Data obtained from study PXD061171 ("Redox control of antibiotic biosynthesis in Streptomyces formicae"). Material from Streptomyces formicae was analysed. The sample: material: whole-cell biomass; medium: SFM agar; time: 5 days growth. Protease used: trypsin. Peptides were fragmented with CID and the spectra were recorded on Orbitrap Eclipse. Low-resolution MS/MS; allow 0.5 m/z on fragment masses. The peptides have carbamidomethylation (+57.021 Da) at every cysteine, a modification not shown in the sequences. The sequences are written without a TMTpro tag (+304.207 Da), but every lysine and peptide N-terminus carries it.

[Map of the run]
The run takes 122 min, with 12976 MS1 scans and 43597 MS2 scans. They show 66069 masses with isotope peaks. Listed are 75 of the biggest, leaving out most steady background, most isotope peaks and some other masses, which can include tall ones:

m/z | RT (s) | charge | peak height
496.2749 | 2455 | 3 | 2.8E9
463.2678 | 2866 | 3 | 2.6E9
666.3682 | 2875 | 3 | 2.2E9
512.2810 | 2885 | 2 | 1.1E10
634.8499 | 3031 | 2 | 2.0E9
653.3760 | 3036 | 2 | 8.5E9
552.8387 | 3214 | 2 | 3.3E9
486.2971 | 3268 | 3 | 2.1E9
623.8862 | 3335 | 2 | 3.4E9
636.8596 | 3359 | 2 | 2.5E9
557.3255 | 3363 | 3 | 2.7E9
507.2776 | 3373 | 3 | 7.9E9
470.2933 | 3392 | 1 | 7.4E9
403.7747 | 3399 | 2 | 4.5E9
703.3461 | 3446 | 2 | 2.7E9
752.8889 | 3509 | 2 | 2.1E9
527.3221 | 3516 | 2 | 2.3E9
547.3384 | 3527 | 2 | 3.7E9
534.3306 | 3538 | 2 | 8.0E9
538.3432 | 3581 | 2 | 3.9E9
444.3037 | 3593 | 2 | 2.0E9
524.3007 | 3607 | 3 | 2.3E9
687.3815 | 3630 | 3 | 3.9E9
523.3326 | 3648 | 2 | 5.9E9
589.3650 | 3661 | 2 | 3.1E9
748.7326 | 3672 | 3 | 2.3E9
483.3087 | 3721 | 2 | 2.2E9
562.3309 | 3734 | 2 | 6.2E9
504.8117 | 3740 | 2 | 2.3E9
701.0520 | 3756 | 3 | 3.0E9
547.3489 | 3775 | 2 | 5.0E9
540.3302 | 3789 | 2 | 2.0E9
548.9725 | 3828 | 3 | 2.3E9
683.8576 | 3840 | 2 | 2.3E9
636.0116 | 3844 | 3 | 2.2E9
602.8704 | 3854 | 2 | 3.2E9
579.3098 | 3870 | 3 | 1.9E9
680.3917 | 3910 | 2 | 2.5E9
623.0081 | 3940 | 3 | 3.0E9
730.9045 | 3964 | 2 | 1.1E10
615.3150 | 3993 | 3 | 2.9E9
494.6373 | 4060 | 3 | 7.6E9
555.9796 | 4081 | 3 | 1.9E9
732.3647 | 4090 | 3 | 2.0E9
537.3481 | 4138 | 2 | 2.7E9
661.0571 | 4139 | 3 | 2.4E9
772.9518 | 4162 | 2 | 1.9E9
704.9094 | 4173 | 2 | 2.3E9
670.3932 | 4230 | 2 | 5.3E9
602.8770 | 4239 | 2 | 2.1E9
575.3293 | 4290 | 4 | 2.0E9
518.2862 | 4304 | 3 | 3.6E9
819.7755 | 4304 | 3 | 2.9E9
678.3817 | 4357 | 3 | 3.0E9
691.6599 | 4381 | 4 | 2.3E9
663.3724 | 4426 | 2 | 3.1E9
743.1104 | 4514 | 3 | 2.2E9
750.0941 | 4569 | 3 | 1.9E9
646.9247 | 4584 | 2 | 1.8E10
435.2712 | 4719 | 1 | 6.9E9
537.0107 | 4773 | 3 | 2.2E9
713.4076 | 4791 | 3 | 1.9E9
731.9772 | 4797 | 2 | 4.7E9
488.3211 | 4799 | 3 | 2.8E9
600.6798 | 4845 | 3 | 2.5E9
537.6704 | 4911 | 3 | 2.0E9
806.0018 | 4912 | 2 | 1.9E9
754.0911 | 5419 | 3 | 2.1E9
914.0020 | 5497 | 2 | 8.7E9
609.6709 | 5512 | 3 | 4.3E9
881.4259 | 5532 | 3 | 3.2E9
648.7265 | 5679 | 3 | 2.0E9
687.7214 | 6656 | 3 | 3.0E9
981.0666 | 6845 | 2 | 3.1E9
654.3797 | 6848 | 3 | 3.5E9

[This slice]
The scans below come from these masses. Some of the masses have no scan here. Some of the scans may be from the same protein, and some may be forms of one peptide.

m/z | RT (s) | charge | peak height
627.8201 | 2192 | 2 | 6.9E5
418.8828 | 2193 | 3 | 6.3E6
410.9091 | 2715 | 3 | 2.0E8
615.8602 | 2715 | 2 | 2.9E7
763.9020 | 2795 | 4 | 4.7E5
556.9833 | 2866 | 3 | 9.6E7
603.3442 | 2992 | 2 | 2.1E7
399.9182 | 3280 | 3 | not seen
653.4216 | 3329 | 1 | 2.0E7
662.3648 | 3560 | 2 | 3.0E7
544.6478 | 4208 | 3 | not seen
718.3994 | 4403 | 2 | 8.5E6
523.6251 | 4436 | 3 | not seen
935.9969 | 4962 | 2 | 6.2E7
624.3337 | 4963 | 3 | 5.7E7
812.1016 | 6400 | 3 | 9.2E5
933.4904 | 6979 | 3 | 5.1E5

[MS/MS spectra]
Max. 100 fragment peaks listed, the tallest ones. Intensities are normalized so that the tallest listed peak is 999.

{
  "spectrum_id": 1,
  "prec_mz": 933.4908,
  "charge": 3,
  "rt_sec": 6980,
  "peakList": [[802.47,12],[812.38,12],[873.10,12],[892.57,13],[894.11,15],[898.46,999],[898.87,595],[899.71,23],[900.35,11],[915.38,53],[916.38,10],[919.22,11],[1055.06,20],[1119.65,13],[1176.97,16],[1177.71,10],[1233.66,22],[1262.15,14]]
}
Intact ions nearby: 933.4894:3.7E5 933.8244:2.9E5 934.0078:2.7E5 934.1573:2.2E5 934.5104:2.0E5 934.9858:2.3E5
Potential peptides: no reliable match

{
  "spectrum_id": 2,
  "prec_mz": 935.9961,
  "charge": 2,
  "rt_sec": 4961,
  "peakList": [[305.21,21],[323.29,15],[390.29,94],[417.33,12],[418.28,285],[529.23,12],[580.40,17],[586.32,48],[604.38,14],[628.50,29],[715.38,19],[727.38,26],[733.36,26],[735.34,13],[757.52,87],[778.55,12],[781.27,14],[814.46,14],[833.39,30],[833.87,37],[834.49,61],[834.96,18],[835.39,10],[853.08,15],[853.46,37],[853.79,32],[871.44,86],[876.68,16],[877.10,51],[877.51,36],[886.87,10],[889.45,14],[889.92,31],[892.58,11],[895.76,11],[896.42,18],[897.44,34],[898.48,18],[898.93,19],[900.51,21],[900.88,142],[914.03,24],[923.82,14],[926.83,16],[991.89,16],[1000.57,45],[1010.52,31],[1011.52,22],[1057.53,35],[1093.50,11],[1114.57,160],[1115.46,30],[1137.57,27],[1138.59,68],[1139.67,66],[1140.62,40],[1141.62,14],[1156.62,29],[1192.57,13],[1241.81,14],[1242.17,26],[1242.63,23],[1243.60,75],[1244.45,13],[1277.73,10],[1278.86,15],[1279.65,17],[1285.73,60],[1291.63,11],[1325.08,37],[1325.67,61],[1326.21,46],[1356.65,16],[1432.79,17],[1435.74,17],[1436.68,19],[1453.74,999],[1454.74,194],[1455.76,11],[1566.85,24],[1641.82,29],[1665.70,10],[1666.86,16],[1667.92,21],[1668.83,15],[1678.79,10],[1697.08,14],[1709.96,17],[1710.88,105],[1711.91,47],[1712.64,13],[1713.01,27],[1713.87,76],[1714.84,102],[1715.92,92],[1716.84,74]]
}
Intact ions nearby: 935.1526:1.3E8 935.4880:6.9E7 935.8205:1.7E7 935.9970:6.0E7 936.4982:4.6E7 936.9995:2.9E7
Potential peptides:
#1 LPLEGGEGVEFTYR, very strong, 99%
Annotation:
| m/z | ion |
|---|---|
| 390.29 | a1+ |
| 418.28 | b1+ |
| 586.32 | y4+ |
| 628.50 | b3+ |
| 715.38 | y5+ |
| 727.38 | y13++ |
| 757.52 | b4+ |
| 871.44 | y7+ |
| 1114.57 | y10+ |
| 1115.46 | y10+ M+1 |
| 1138.59 | b9-H2O+ |
| 1156.62 | b9+ |
| 1243.60 | y11+ |
| 1244.45 | y11+ M+1 |
| 1285.73 | b10+ |
| 1453.74 | y13+ |
| 1454.74 | y13+ M+1 |

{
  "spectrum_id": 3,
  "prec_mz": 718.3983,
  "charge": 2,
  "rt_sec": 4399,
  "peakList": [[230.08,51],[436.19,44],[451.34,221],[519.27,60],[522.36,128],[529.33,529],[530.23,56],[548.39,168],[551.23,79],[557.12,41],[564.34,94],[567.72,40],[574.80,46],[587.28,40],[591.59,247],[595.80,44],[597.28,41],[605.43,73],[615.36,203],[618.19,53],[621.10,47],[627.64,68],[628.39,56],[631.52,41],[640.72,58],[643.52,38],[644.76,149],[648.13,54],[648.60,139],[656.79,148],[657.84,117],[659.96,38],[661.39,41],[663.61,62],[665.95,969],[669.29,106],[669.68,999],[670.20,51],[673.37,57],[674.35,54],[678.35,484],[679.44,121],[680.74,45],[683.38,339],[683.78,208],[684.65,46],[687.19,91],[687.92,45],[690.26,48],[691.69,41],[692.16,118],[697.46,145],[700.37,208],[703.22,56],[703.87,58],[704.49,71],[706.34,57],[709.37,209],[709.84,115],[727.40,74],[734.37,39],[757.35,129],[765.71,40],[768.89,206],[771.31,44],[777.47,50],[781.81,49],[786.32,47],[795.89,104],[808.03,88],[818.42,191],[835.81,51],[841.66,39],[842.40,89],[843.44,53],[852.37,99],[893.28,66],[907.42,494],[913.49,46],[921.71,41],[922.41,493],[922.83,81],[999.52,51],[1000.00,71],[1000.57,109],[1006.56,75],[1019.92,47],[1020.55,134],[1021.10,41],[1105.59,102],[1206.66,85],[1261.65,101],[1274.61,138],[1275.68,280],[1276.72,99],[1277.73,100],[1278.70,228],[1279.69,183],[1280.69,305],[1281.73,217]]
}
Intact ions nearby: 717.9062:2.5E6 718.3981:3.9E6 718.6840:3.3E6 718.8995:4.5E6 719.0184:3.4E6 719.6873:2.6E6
Potential peptides:
#1 MNELDVVGVR, strong, 90%
Annotation:
| m/z | ion |
|---|---|
| 436.19 | b1+ |
| 522.36 | a2+ |
| 529.33 | y5+ |
| 530.23 | y5+ M+1 |
| 661.39 | b3-H2O+ |
| 709.37 | precursor-H2O++ |
| 757.35 | y7+ |
| 907.42 | b5+ |
| 1000.57 | y9+ |
| 1006.56 | b6+ |
| 1105.59 | b7+ |
| 1261.65 | b9+ |

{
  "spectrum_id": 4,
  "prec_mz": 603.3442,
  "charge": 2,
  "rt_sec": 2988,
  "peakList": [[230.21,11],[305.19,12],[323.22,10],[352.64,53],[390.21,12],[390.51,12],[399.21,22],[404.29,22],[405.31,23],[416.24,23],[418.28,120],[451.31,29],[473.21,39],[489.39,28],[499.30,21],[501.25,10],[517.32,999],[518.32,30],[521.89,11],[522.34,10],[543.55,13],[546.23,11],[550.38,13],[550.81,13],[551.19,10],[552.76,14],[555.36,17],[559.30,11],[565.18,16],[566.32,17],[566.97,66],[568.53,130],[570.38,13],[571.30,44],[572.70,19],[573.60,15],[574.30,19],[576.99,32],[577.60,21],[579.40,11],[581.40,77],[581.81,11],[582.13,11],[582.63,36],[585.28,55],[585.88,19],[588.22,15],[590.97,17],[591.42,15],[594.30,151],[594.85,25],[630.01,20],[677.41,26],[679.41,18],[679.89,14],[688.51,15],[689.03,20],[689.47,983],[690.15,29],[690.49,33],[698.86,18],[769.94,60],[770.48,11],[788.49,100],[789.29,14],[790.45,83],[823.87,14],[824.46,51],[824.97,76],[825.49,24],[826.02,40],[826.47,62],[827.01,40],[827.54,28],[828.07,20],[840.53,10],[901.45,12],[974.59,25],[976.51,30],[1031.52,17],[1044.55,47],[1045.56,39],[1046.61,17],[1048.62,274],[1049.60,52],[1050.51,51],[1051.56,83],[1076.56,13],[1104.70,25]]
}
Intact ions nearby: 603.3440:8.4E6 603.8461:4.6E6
Potential peptides:
#1 LVGDTPSGR, very strong, 98%
Annotation:
| m/z | ion |
|---|---|
| 399.21 | y4-NH3+ |
| 416.24 | y4+ |
| 418.28 | b1+ |
| 489.39 | a2+ |
| 517.32 | y5+ or b2+ |
| 594.30 | precursor-H2O++ |
| 689.47 | y7+ or b4+ |
| 788.49 | y8+ |
| 789.29 | y8+ M+1 |
| 790.45 | b5+ |
| 974.59 | b7+ |

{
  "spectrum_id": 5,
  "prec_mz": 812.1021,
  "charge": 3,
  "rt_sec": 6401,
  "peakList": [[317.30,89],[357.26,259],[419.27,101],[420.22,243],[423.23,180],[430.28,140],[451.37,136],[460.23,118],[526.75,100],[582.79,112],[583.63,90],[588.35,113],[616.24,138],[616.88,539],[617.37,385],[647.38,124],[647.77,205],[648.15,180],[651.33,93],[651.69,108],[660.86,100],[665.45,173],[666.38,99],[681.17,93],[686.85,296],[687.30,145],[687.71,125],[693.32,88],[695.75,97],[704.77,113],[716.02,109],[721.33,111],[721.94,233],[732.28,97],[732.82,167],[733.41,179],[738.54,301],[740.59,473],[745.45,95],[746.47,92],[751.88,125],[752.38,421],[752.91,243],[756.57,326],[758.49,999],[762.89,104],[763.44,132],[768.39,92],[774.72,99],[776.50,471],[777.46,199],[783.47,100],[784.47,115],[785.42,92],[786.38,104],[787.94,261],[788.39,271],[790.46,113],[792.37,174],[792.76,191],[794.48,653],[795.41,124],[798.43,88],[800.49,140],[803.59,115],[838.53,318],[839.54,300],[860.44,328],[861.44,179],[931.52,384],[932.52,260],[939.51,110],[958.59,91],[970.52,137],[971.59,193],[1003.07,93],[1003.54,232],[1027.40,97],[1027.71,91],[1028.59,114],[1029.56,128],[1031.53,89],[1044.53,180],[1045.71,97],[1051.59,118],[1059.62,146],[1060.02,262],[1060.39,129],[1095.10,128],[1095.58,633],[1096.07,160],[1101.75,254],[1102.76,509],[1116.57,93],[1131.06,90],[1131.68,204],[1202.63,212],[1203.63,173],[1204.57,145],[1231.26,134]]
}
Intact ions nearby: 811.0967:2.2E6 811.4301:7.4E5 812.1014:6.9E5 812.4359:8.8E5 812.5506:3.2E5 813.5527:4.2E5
Potential peptides:
#1 SGIGDALSNISAIADWELAAR, strong, 90%
Annotation:
| m/z | ion |
|---|---|
| 317.30 | y3+ |
| 430.28 | y4+ |
| 616.88 | b10++ |
| 745.45 | y6+ |
| 752.38 | b13++ |
| 787.94 | b14++ |
| 860.44 | y7+ |
| 861.44 | y7+ M+1 |
| 931.52 | y8+ |
| 932.52 | y8+ M+1 |
| 1003.07 | b17++ |
| 1044.53 | y9+ |
| 1045.71 | y9+ M+1 |
| 1059.62 | b18++ |
| 1095.10 | b19++ |
| 1202.63 | y11+ |
| 1203.63 | y11+ M+1 |

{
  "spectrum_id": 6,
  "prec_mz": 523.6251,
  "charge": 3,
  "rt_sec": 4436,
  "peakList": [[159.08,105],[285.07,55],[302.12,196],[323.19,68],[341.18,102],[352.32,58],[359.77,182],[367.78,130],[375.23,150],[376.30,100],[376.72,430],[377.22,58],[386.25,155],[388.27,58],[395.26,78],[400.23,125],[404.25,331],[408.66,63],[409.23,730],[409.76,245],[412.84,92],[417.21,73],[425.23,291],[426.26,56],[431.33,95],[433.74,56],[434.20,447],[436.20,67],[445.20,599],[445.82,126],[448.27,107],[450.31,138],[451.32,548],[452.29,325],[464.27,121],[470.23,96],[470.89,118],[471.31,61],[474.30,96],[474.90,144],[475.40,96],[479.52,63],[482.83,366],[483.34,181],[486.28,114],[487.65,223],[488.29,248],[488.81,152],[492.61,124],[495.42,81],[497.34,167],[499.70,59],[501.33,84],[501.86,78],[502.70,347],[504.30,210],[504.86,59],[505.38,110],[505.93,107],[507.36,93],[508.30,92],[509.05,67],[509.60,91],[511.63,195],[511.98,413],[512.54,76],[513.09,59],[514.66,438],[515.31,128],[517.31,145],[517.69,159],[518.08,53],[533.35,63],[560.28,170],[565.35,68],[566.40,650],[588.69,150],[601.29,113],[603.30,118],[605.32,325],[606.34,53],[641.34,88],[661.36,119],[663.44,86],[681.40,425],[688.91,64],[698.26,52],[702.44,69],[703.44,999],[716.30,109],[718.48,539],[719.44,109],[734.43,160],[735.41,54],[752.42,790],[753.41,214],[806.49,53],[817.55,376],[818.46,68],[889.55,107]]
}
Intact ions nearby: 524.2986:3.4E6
Potential peptides:
#1 AVADGVFTESLR, very strong, 99%
Annotation:
| m/z | ion |
|---|---|
| 375.23 | y3+ |
| 376.72 | y6++ |
| 409.23 | b6++ |
| 482.83 | b7++ |
| 486.28 | y4-H2O+ |
| 504.30 | y4+ |
| 517.69 | precursor-H2O+++ |
| 533.35 | b8++ |
| 605.32 | y5+ |
| 606.34 | y5+ M+1 |
| 641.34 | b10++ |
| 661.36 | b4+ |
| 688.91 | b11-H2O++ |
| 718.48 | b5+ |
| 719.44 | b5+ M+1 |
| 752.42 | y6+ |
| 753.41 | y6+ M+1 |
| 817.55 | b6+ |
| 818.46 | b6+ M+1 |

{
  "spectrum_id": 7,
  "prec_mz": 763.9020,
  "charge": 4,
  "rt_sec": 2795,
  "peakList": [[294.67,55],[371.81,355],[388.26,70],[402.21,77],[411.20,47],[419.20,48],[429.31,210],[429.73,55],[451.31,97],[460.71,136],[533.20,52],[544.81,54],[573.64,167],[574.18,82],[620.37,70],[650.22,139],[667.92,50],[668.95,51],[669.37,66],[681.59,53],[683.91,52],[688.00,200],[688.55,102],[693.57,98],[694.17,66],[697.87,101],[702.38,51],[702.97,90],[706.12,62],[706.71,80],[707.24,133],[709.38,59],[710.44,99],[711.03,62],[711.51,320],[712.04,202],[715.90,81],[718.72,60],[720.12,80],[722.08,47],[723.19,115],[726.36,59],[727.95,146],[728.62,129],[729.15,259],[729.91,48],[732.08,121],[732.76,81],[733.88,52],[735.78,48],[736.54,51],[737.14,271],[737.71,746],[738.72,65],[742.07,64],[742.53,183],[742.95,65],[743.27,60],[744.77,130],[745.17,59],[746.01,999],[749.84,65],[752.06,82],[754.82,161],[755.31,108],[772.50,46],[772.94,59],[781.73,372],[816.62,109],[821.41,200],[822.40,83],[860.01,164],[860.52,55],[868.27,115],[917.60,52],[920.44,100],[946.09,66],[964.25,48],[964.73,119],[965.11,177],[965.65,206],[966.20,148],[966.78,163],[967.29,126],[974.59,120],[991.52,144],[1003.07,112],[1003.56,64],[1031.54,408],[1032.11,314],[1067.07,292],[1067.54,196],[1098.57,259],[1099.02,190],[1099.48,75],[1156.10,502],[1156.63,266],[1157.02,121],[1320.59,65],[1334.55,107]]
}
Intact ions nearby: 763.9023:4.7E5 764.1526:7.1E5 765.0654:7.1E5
Potential peptides:
#1 NGGSSNVAGGGGDSGGIKDDGPHK, very strong, 99%
Annotation:
| m/z | ion |
|---|---|
| 294.67 | y2++ |
| 371.81 | y4++ |
| 419.20 | b1+ |
| 429.31 | y5++ |
| 451.31 | y1+ |
| 533.20 | b3+ |
| 620.37 | b4+ |
| 650.22 | y14+++ |
| 667.92 | b13++ |
| 707.24 | b5+ |
| 711.51 | b14++ |
| 742.53 | y4+ |
| 821.41 | b6+ |
| 822.40 | b6+ M+1 |
| 860.01 | y22+++ or y11++ |
| 868.27 | b23+++ |
| 917.60 | y12++ |
| 920.44 | b7+ |
| 946.09 | y13++ |
| 974.59 | y14++ or b8-NH3+ |
| 991.52 | b8+ |
| 1003.07 | y15++ |
| 1031.54 | y16++ |
| 1067.07 | y17++ |
| 1098.57 | b19++ |
| 1156.10 | b20++ |
| 1334.55 | b13+ |

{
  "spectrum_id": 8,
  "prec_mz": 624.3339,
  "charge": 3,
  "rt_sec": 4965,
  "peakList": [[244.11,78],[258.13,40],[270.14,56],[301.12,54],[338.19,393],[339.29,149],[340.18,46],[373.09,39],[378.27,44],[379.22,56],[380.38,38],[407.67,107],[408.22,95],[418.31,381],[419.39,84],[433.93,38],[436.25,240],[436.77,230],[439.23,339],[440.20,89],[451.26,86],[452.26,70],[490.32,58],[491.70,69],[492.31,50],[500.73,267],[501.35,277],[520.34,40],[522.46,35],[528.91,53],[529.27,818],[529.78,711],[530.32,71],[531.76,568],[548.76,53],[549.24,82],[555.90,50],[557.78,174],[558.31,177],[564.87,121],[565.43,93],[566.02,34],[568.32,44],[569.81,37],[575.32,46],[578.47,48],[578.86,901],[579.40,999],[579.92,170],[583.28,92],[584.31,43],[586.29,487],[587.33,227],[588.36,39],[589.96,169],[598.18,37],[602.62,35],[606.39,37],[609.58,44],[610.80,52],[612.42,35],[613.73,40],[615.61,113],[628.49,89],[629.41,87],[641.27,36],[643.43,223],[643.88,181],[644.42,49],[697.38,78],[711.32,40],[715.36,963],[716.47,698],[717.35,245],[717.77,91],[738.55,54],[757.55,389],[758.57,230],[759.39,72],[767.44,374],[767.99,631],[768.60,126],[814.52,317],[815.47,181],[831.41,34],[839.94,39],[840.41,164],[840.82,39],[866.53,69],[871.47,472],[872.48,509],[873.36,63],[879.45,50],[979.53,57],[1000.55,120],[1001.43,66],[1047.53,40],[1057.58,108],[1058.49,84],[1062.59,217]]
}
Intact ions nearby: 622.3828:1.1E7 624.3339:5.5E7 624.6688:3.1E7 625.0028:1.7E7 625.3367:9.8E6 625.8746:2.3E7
The same neutral mass as scan 2, in a different charge state and at about the same time. The peaks in common include that scan's b1+, b3+, b4+, y4+, y5+ and y7+.
Potential peptides:
#1 LPLEGGEGVEFTYR, very strong, 99%
Annotation:
| m/z | ion |
|---|---|
| 338.19 | y2+ |
| 418.31 | b1+ |
| 419.39 | b1+ M+1 |
| 436.25 | y7++ |
| 439.23 | y3+ |
| 440.20 | y3+ M+1 |
| 500.73 | y8++ or b7++ |
| 529.27 | y9++ or b8++ |
| 557.78 | y10++ |
| 568.32 | y4-H2O+ |
| 578.86 | b9++ |
| 586.29 | y4+ |
| 587.33 | y4+ M+1 |
| 628.49 | b3+ |
| 643.43 | b10++ |
| 697.38 | y5-H2O+ |
| 715.36 | y5+ |
| 757.55 | b4+ |
| 758.57 | b4+ M+1 |
| 767.44 | b12++ |
| 814.52 | b5+ or y6+ |
| 871.47 | y7+ |
| 1000.55 | b7+ or y8+ |
| 1057.58 | b8+ or y9+ |

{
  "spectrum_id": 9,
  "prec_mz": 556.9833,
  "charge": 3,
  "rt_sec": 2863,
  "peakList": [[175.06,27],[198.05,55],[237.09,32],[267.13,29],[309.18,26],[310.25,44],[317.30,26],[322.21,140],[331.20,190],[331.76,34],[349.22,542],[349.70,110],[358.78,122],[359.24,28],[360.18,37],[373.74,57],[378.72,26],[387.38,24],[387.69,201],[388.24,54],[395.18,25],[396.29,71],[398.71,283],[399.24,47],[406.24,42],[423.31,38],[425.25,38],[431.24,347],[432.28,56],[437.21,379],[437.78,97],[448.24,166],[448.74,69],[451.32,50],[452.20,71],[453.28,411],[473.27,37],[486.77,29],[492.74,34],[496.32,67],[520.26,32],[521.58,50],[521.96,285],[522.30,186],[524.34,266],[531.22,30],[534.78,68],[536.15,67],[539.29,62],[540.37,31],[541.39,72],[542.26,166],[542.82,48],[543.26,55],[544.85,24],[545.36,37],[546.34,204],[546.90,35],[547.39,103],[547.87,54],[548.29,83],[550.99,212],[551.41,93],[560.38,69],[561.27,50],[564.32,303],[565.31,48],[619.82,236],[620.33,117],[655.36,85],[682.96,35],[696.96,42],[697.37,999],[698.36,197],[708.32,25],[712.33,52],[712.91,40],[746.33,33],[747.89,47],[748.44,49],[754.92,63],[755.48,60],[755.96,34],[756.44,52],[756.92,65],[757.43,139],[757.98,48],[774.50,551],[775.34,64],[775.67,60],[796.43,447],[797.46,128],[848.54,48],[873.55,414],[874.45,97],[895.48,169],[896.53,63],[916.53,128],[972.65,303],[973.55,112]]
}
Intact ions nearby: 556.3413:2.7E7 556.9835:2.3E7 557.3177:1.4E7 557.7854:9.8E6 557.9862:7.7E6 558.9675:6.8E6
Potential peptides:
#1 TGTPIVVHEANAR, very strong, 99%
Annotation:
| m/z | ion |
|---|---|
| 175.06 | y1+ |
| 349.22 | y6++ |
| 360.18 | y3+ |
| 398.71 | y7++ |
| 406.24 | b1+ |
| 431.24 | y4+ |
| 432.28 | y4+ M+1 |
| 437.21 | b6++ |
| 448.24 | y8++ |
| 542.26 | y5-H2O+ |
| 546.34 | b3-H2O+ or b8-H2O++ |
| 550.99 | precursor-H2O+++ |
| 560.38 | y5+ |
| 564.32 | b3+ |
| 565.31 | b3+ M+1 |
| 619.82 | b9++ |
| 655.36 | b10++ |
| 697.37 | y6+ |
| 698.36 | y6+ M+1 |
| 747.89 | b12++ |
| 774.50 | b5+ |
| 775.34 | b5+ M+1 |
| 796.43 | y7+ |
| 797.46 | y7+ M+1 |
| 873.55 | b6+ |
| 874.45 | b6+ M+1 |
| 895.48 | y8+ |
| 896.53 | y8+ M+1 |
| 972.65 | b7+ |
| 973.55 | b7+ M+1 |

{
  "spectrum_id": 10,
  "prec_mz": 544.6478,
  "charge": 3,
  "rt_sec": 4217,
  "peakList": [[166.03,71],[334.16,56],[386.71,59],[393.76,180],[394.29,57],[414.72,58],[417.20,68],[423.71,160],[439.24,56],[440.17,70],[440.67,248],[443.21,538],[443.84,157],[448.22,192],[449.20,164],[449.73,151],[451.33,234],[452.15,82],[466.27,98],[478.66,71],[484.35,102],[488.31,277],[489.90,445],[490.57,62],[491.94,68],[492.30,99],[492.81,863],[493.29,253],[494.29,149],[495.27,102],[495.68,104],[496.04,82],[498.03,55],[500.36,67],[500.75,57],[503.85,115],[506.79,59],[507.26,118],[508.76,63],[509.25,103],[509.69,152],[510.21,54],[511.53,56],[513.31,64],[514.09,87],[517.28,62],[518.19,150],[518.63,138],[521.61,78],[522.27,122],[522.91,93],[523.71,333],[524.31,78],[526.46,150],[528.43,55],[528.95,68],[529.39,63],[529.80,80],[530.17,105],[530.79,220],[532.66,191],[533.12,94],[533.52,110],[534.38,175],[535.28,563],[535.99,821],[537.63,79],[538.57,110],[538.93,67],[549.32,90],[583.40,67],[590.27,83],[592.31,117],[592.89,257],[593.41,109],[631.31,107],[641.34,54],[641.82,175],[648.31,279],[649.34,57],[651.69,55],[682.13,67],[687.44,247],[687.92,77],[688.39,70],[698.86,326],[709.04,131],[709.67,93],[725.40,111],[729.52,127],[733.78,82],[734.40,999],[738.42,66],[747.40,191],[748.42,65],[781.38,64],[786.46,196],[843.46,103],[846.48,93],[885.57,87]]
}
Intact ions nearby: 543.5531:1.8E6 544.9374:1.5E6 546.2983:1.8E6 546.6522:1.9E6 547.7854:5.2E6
Potential peptides:
#1 VEPGVVVLSDGTR, very strong, 99%
Annotation:
| m/z | ion |
|---|---|
| 423.71 | y8++ |
| 443.21 | b6++ |
| 448.22 | y4+ |
| 492.81 | b7++ |
| 517.28 | y5-H2O+ |
| 518.19 | y5-NH3+ |
| 535.28 | y5+ |
| 549.32 | b8++ |
| 592.89 | b9++ |
| 648.31 | y6+ |
| 649.34 | y6+ M+1 |
| 687.44 | b4+ |
| 729.52 | b12++ |
| 747.40 | y7+ |
| 748.42 | y7+ M+1 |
| 786.46 | b5+ |
| 846.48 | y8+ |
| 885.57 | b6+ |

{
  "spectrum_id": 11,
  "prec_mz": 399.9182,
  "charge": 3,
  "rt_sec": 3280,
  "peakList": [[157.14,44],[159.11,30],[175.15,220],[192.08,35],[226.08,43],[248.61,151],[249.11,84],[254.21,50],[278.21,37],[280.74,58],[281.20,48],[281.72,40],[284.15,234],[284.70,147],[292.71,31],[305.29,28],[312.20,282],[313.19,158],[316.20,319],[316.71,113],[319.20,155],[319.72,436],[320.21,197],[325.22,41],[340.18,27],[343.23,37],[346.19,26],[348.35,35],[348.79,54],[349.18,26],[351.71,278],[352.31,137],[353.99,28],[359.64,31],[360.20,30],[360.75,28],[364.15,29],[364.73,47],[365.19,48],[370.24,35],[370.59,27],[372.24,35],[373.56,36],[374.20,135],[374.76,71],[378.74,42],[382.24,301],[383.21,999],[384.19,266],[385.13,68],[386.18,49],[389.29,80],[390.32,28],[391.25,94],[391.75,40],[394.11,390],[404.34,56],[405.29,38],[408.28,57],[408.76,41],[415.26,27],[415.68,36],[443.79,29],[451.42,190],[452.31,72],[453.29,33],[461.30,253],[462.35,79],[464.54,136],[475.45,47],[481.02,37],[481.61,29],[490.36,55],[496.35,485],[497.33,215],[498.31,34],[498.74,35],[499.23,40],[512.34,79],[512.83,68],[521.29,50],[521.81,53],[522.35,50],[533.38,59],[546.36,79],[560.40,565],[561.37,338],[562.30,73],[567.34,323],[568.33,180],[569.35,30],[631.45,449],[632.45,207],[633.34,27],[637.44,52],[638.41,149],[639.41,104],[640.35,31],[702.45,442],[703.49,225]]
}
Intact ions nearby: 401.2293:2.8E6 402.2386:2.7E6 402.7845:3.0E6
Potential peptides:
#1 VGVAALAHR, very strong, 99%
Annotation:
| m/z | ion |
|---|---|
| 175.15 | y1+ |
| 248.61 | y4++ |
| 284.15 | y5++ |
| 312.20 | y2+ |
| 316.20 | b4++ |
| 319.72 | y6++ |
| 351.71 | b5++ |
| 383.21 | y3+ |
| 384.19 | y3+ M+1 |
| 394.11 | precursor-H2O+++ |
| 404.34 | b1+ |
| 461.30 | b2+ |
| 462.35 | b2+ M+1 |
| 496.35 | y4+ |
| 497.33 | y4+ M+1 |
| 560.40 | b3+ |
| 567.34 | y5+ |
| 631.45 | b4+ |
| 632.45 | b4+ M+1 |
| 638.41 | y6+ |
| 702.45 | b5+ |
| 703.49 | b5+ M+1 |

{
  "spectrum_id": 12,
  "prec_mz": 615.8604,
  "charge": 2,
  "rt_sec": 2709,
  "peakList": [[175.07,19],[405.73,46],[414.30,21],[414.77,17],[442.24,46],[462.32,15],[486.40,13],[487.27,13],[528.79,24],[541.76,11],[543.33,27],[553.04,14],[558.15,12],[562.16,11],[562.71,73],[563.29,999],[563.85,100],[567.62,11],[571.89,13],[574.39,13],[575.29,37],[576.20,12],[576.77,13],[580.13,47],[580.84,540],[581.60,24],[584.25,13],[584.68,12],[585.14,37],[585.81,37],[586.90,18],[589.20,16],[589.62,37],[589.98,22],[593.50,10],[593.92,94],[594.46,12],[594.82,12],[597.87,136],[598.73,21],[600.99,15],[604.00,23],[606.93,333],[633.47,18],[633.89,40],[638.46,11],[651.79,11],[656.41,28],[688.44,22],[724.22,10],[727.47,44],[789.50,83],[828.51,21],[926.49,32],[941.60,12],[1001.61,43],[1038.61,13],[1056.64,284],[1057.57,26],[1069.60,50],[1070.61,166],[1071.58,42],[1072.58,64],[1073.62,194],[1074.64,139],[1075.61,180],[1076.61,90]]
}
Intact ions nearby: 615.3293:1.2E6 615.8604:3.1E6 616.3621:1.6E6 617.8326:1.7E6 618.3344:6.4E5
Potential peptides:
#1 HTIATLDR, very strong, 99%
Annotation:
| m/z | ion |
|---|---|
| 414.30 | a1+ |
| 442.24 | b1+ |
| 528.79 | b7++ |
| 543.33 | b2+ |
| 575.29 | y5+ |
| 576.20 | y5+ M+1 |
| 606.93 | precursor-H2O++ |
| 656.41 | b3+ |
| 688.44 | y6+ |
| 727.47 | b4+ |
| 789.50 | y7+ |
| 828.51 | b5+ |
| 1056.64 | b7+ |
| 1057.57 | b7+ M+1 |

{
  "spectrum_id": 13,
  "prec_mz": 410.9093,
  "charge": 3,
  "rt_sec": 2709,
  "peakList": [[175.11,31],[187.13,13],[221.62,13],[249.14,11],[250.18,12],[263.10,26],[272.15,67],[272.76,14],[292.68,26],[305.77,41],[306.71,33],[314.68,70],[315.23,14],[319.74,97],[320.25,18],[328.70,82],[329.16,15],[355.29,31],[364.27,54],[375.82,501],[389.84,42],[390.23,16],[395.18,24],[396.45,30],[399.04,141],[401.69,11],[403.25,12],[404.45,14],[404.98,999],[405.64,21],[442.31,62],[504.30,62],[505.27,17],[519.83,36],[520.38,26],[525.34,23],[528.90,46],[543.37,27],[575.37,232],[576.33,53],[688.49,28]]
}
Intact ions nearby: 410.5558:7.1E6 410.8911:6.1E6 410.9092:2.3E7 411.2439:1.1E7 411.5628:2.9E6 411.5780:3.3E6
The same neutral mass as scan 12, in a different charge state and at about the same time. Shared peaks include that scan's b1+, b2+, b7++, y5+ and y6+.
Potential peptides:
#1 HTIATLDR, very strong, 98%
Annotation:
| m/z | ion |
|---|---|
| 175.11 | y1+ |
| 319.74 | b3-H2O++ |
| 328.70 | b3++ |
| 355.29 | b4-H2O++ |
| 364.27 | b4++ |
| 395.18 | y7++ |
| 404.98 | precursor-H2O+++ |
| 442.31 | b1+ |
| 504.30 | y4+ |
| 505.27 | y4+ M+1 |
| 525.34 | b2-H2O+ |
| 528.90 | b7++ |
| 543.37 | b2+ |
| 575.37 | y5+ |
| 576.33 | y5+ M+1 |
| 688.49 | y6+ |

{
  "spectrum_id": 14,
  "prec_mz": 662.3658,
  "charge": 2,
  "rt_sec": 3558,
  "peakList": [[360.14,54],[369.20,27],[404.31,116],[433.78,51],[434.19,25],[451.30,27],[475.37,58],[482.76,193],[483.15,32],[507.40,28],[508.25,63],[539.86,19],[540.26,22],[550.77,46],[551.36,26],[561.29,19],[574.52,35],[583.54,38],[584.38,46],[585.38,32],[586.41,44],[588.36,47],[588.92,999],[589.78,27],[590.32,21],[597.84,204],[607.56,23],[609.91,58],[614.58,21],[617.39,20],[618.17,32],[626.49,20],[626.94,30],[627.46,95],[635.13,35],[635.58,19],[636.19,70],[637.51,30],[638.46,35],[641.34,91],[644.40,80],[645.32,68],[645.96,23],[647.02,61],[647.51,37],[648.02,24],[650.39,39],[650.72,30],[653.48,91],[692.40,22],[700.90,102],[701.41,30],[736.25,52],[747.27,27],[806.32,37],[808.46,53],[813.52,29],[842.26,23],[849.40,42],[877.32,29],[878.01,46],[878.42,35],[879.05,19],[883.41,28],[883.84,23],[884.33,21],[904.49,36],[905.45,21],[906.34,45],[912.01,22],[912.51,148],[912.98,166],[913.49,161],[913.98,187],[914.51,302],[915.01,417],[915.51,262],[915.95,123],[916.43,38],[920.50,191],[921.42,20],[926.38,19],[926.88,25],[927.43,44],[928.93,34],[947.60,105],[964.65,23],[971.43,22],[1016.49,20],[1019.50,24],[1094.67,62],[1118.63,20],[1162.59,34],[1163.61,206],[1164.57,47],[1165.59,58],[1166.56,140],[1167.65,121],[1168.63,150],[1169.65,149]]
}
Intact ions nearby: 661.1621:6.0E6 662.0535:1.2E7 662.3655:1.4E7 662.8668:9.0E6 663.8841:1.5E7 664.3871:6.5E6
Potential peptides:
#1 VAIGYRPDE, strong, 85%
Annotation:
| m/z | ion |
|---|---|
| 360.14 | y3+ |
| 404.31 | b1+ |
| 475.37 | b2+ |
| 482.76 | b6++ |
| 588.36 | b3+ |
| 588.92 | b8++ |
| 627.46 | b4-H2O+ |
| 653.48 | precursor-H2O++ |
| 736.25 | y6+ |
| 808.46 | b5+ |
| 849.40 | y7+ |
| 920.50 | y8+ |
| 921.42 | y8+ M+1 |
| 947.60 | b6-NH3+ |
| 964.65 | b6+ |

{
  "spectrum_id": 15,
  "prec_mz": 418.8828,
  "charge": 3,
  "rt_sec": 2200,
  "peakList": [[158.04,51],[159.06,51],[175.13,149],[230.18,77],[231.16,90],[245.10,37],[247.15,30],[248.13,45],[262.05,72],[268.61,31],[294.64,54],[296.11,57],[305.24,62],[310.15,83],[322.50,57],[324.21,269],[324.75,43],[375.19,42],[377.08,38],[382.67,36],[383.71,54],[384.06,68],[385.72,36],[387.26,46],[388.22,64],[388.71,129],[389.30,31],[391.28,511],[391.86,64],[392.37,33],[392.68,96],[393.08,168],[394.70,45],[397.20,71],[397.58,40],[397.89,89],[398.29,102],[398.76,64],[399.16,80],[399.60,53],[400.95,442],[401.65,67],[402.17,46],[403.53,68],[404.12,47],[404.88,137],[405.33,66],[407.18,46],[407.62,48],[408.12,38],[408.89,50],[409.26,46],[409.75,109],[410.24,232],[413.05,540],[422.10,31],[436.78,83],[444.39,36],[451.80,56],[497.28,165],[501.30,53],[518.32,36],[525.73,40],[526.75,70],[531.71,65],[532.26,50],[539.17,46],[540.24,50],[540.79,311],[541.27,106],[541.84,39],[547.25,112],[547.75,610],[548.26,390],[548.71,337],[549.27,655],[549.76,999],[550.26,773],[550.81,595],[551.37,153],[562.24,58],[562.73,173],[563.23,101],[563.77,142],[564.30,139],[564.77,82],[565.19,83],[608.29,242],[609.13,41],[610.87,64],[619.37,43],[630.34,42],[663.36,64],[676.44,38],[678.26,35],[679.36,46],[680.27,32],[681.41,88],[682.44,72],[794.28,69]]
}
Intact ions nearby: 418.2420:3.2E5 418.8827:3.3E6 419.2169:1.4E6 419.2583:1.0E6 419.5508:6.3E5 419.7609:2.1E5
Potential peptides:
#1 RGEWCSR, very strong, 98%
Annotation:
| m/z | ion |
|---|---|
| 159.06 | Imm-W |
| 175.13 | y1+ |
| 231.16 | b1++ |
| 324.21 | b3++ |
| 397.89 | y6++ |
| 413.05 | precursor-H2O+++ |
| 422.10 | y3+ |
| 497.28 | b5++ |
| 518.32 | b2+ |
| 540.79 | b6++ |
| 608.29 | y4+ |
| 609.13 | y4+ M+1 |
| 794.28 | y6+ |

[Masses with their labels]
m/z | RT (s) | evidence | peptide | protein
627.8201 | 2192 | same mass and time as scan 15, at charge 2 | RGEWCSR | Glycogen debranching enzyme (A0A291Q7W4)
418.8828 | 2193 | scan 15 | RGEWCSR | Glycogen debranching enzyme (A0A291Q7W4)
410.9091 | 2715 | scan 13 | HTIATLDR | murG
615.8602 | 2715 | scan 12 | HTIATLDR | murG
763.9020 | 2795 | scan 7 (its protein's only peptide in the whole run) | NGGSSNVAGGGGDSGGIKDDGPHK | Uncharacterized protein (A0A291Q8A8) (rests on one peptide)
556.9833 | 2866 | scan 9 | TGTPIVVHEANAR | murG
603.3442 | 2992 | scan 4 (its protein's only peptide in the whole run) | LVGDTPSGR | Putative CONSERVED TRANSMEMBRANE TRANSPORT PROTEIN (A0A291QJY0) (rests on one peptide)
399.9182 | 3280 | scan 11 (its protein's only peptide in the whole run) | VGVAALAHR | ABC transporter (Iron.B12.siderophore.hemin), ATP-binding component (A0A291Q929) (rests on one peptide)
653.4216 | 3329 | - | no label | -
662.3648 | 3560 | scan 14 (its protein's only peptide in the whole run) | VAIGYRPDE | Transcriptional regulator, TetR family (A0A291Q1T6) (rests on one peptide)
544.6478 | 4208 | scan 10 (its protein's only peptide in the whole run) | VEPGVVVLSDGTR | Ferredoxin reductase (A0A291Q6J7) (rests on one peptide)
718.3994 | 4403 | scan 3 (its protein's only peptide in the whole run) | MNELDVVGVR | BFN domain-containing protein (A0A291Q334) (rests on one peptide)
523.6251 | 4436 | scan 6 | AVADGVFTESLR | Glycogen debranching enzyme (A0A291Q7W4)
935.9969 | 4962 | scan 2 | LPLEGGEGVEFTYR | Glycogen debranching enzyme (A0A291Q7W4)
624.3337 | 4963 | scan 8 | LPLEGGEGVEFTYR | Glycogen debranching enzyme (A0A291Q7W4)
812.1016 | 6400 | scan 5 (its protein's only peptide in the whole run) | SGIGDALSNISAIADWELAAR | Glycerol dehydrogenase (A0A291QKV7) (rests on one peptide)
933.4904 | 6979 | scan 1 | no label | -

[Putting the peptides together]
- Scans 2, 6, 8 and 15: 3 peptides of Glycogen debranching enzyme (KY5_2555c, A0A291Q7W4). These scans cover residues 98-109 and 153-173 of its 654 residues.
- Scans 9, 12 and 13: 2 peptides of UDP-N-acetylglucosamine--N-acetylmuramyl-(pentapeptide) pyrophosphoryl-undecaprenol N-acetylglucosamine transferase (murG, A0A291Q647). These scans cover residues 114-126 and 162-169 of its 364 residues.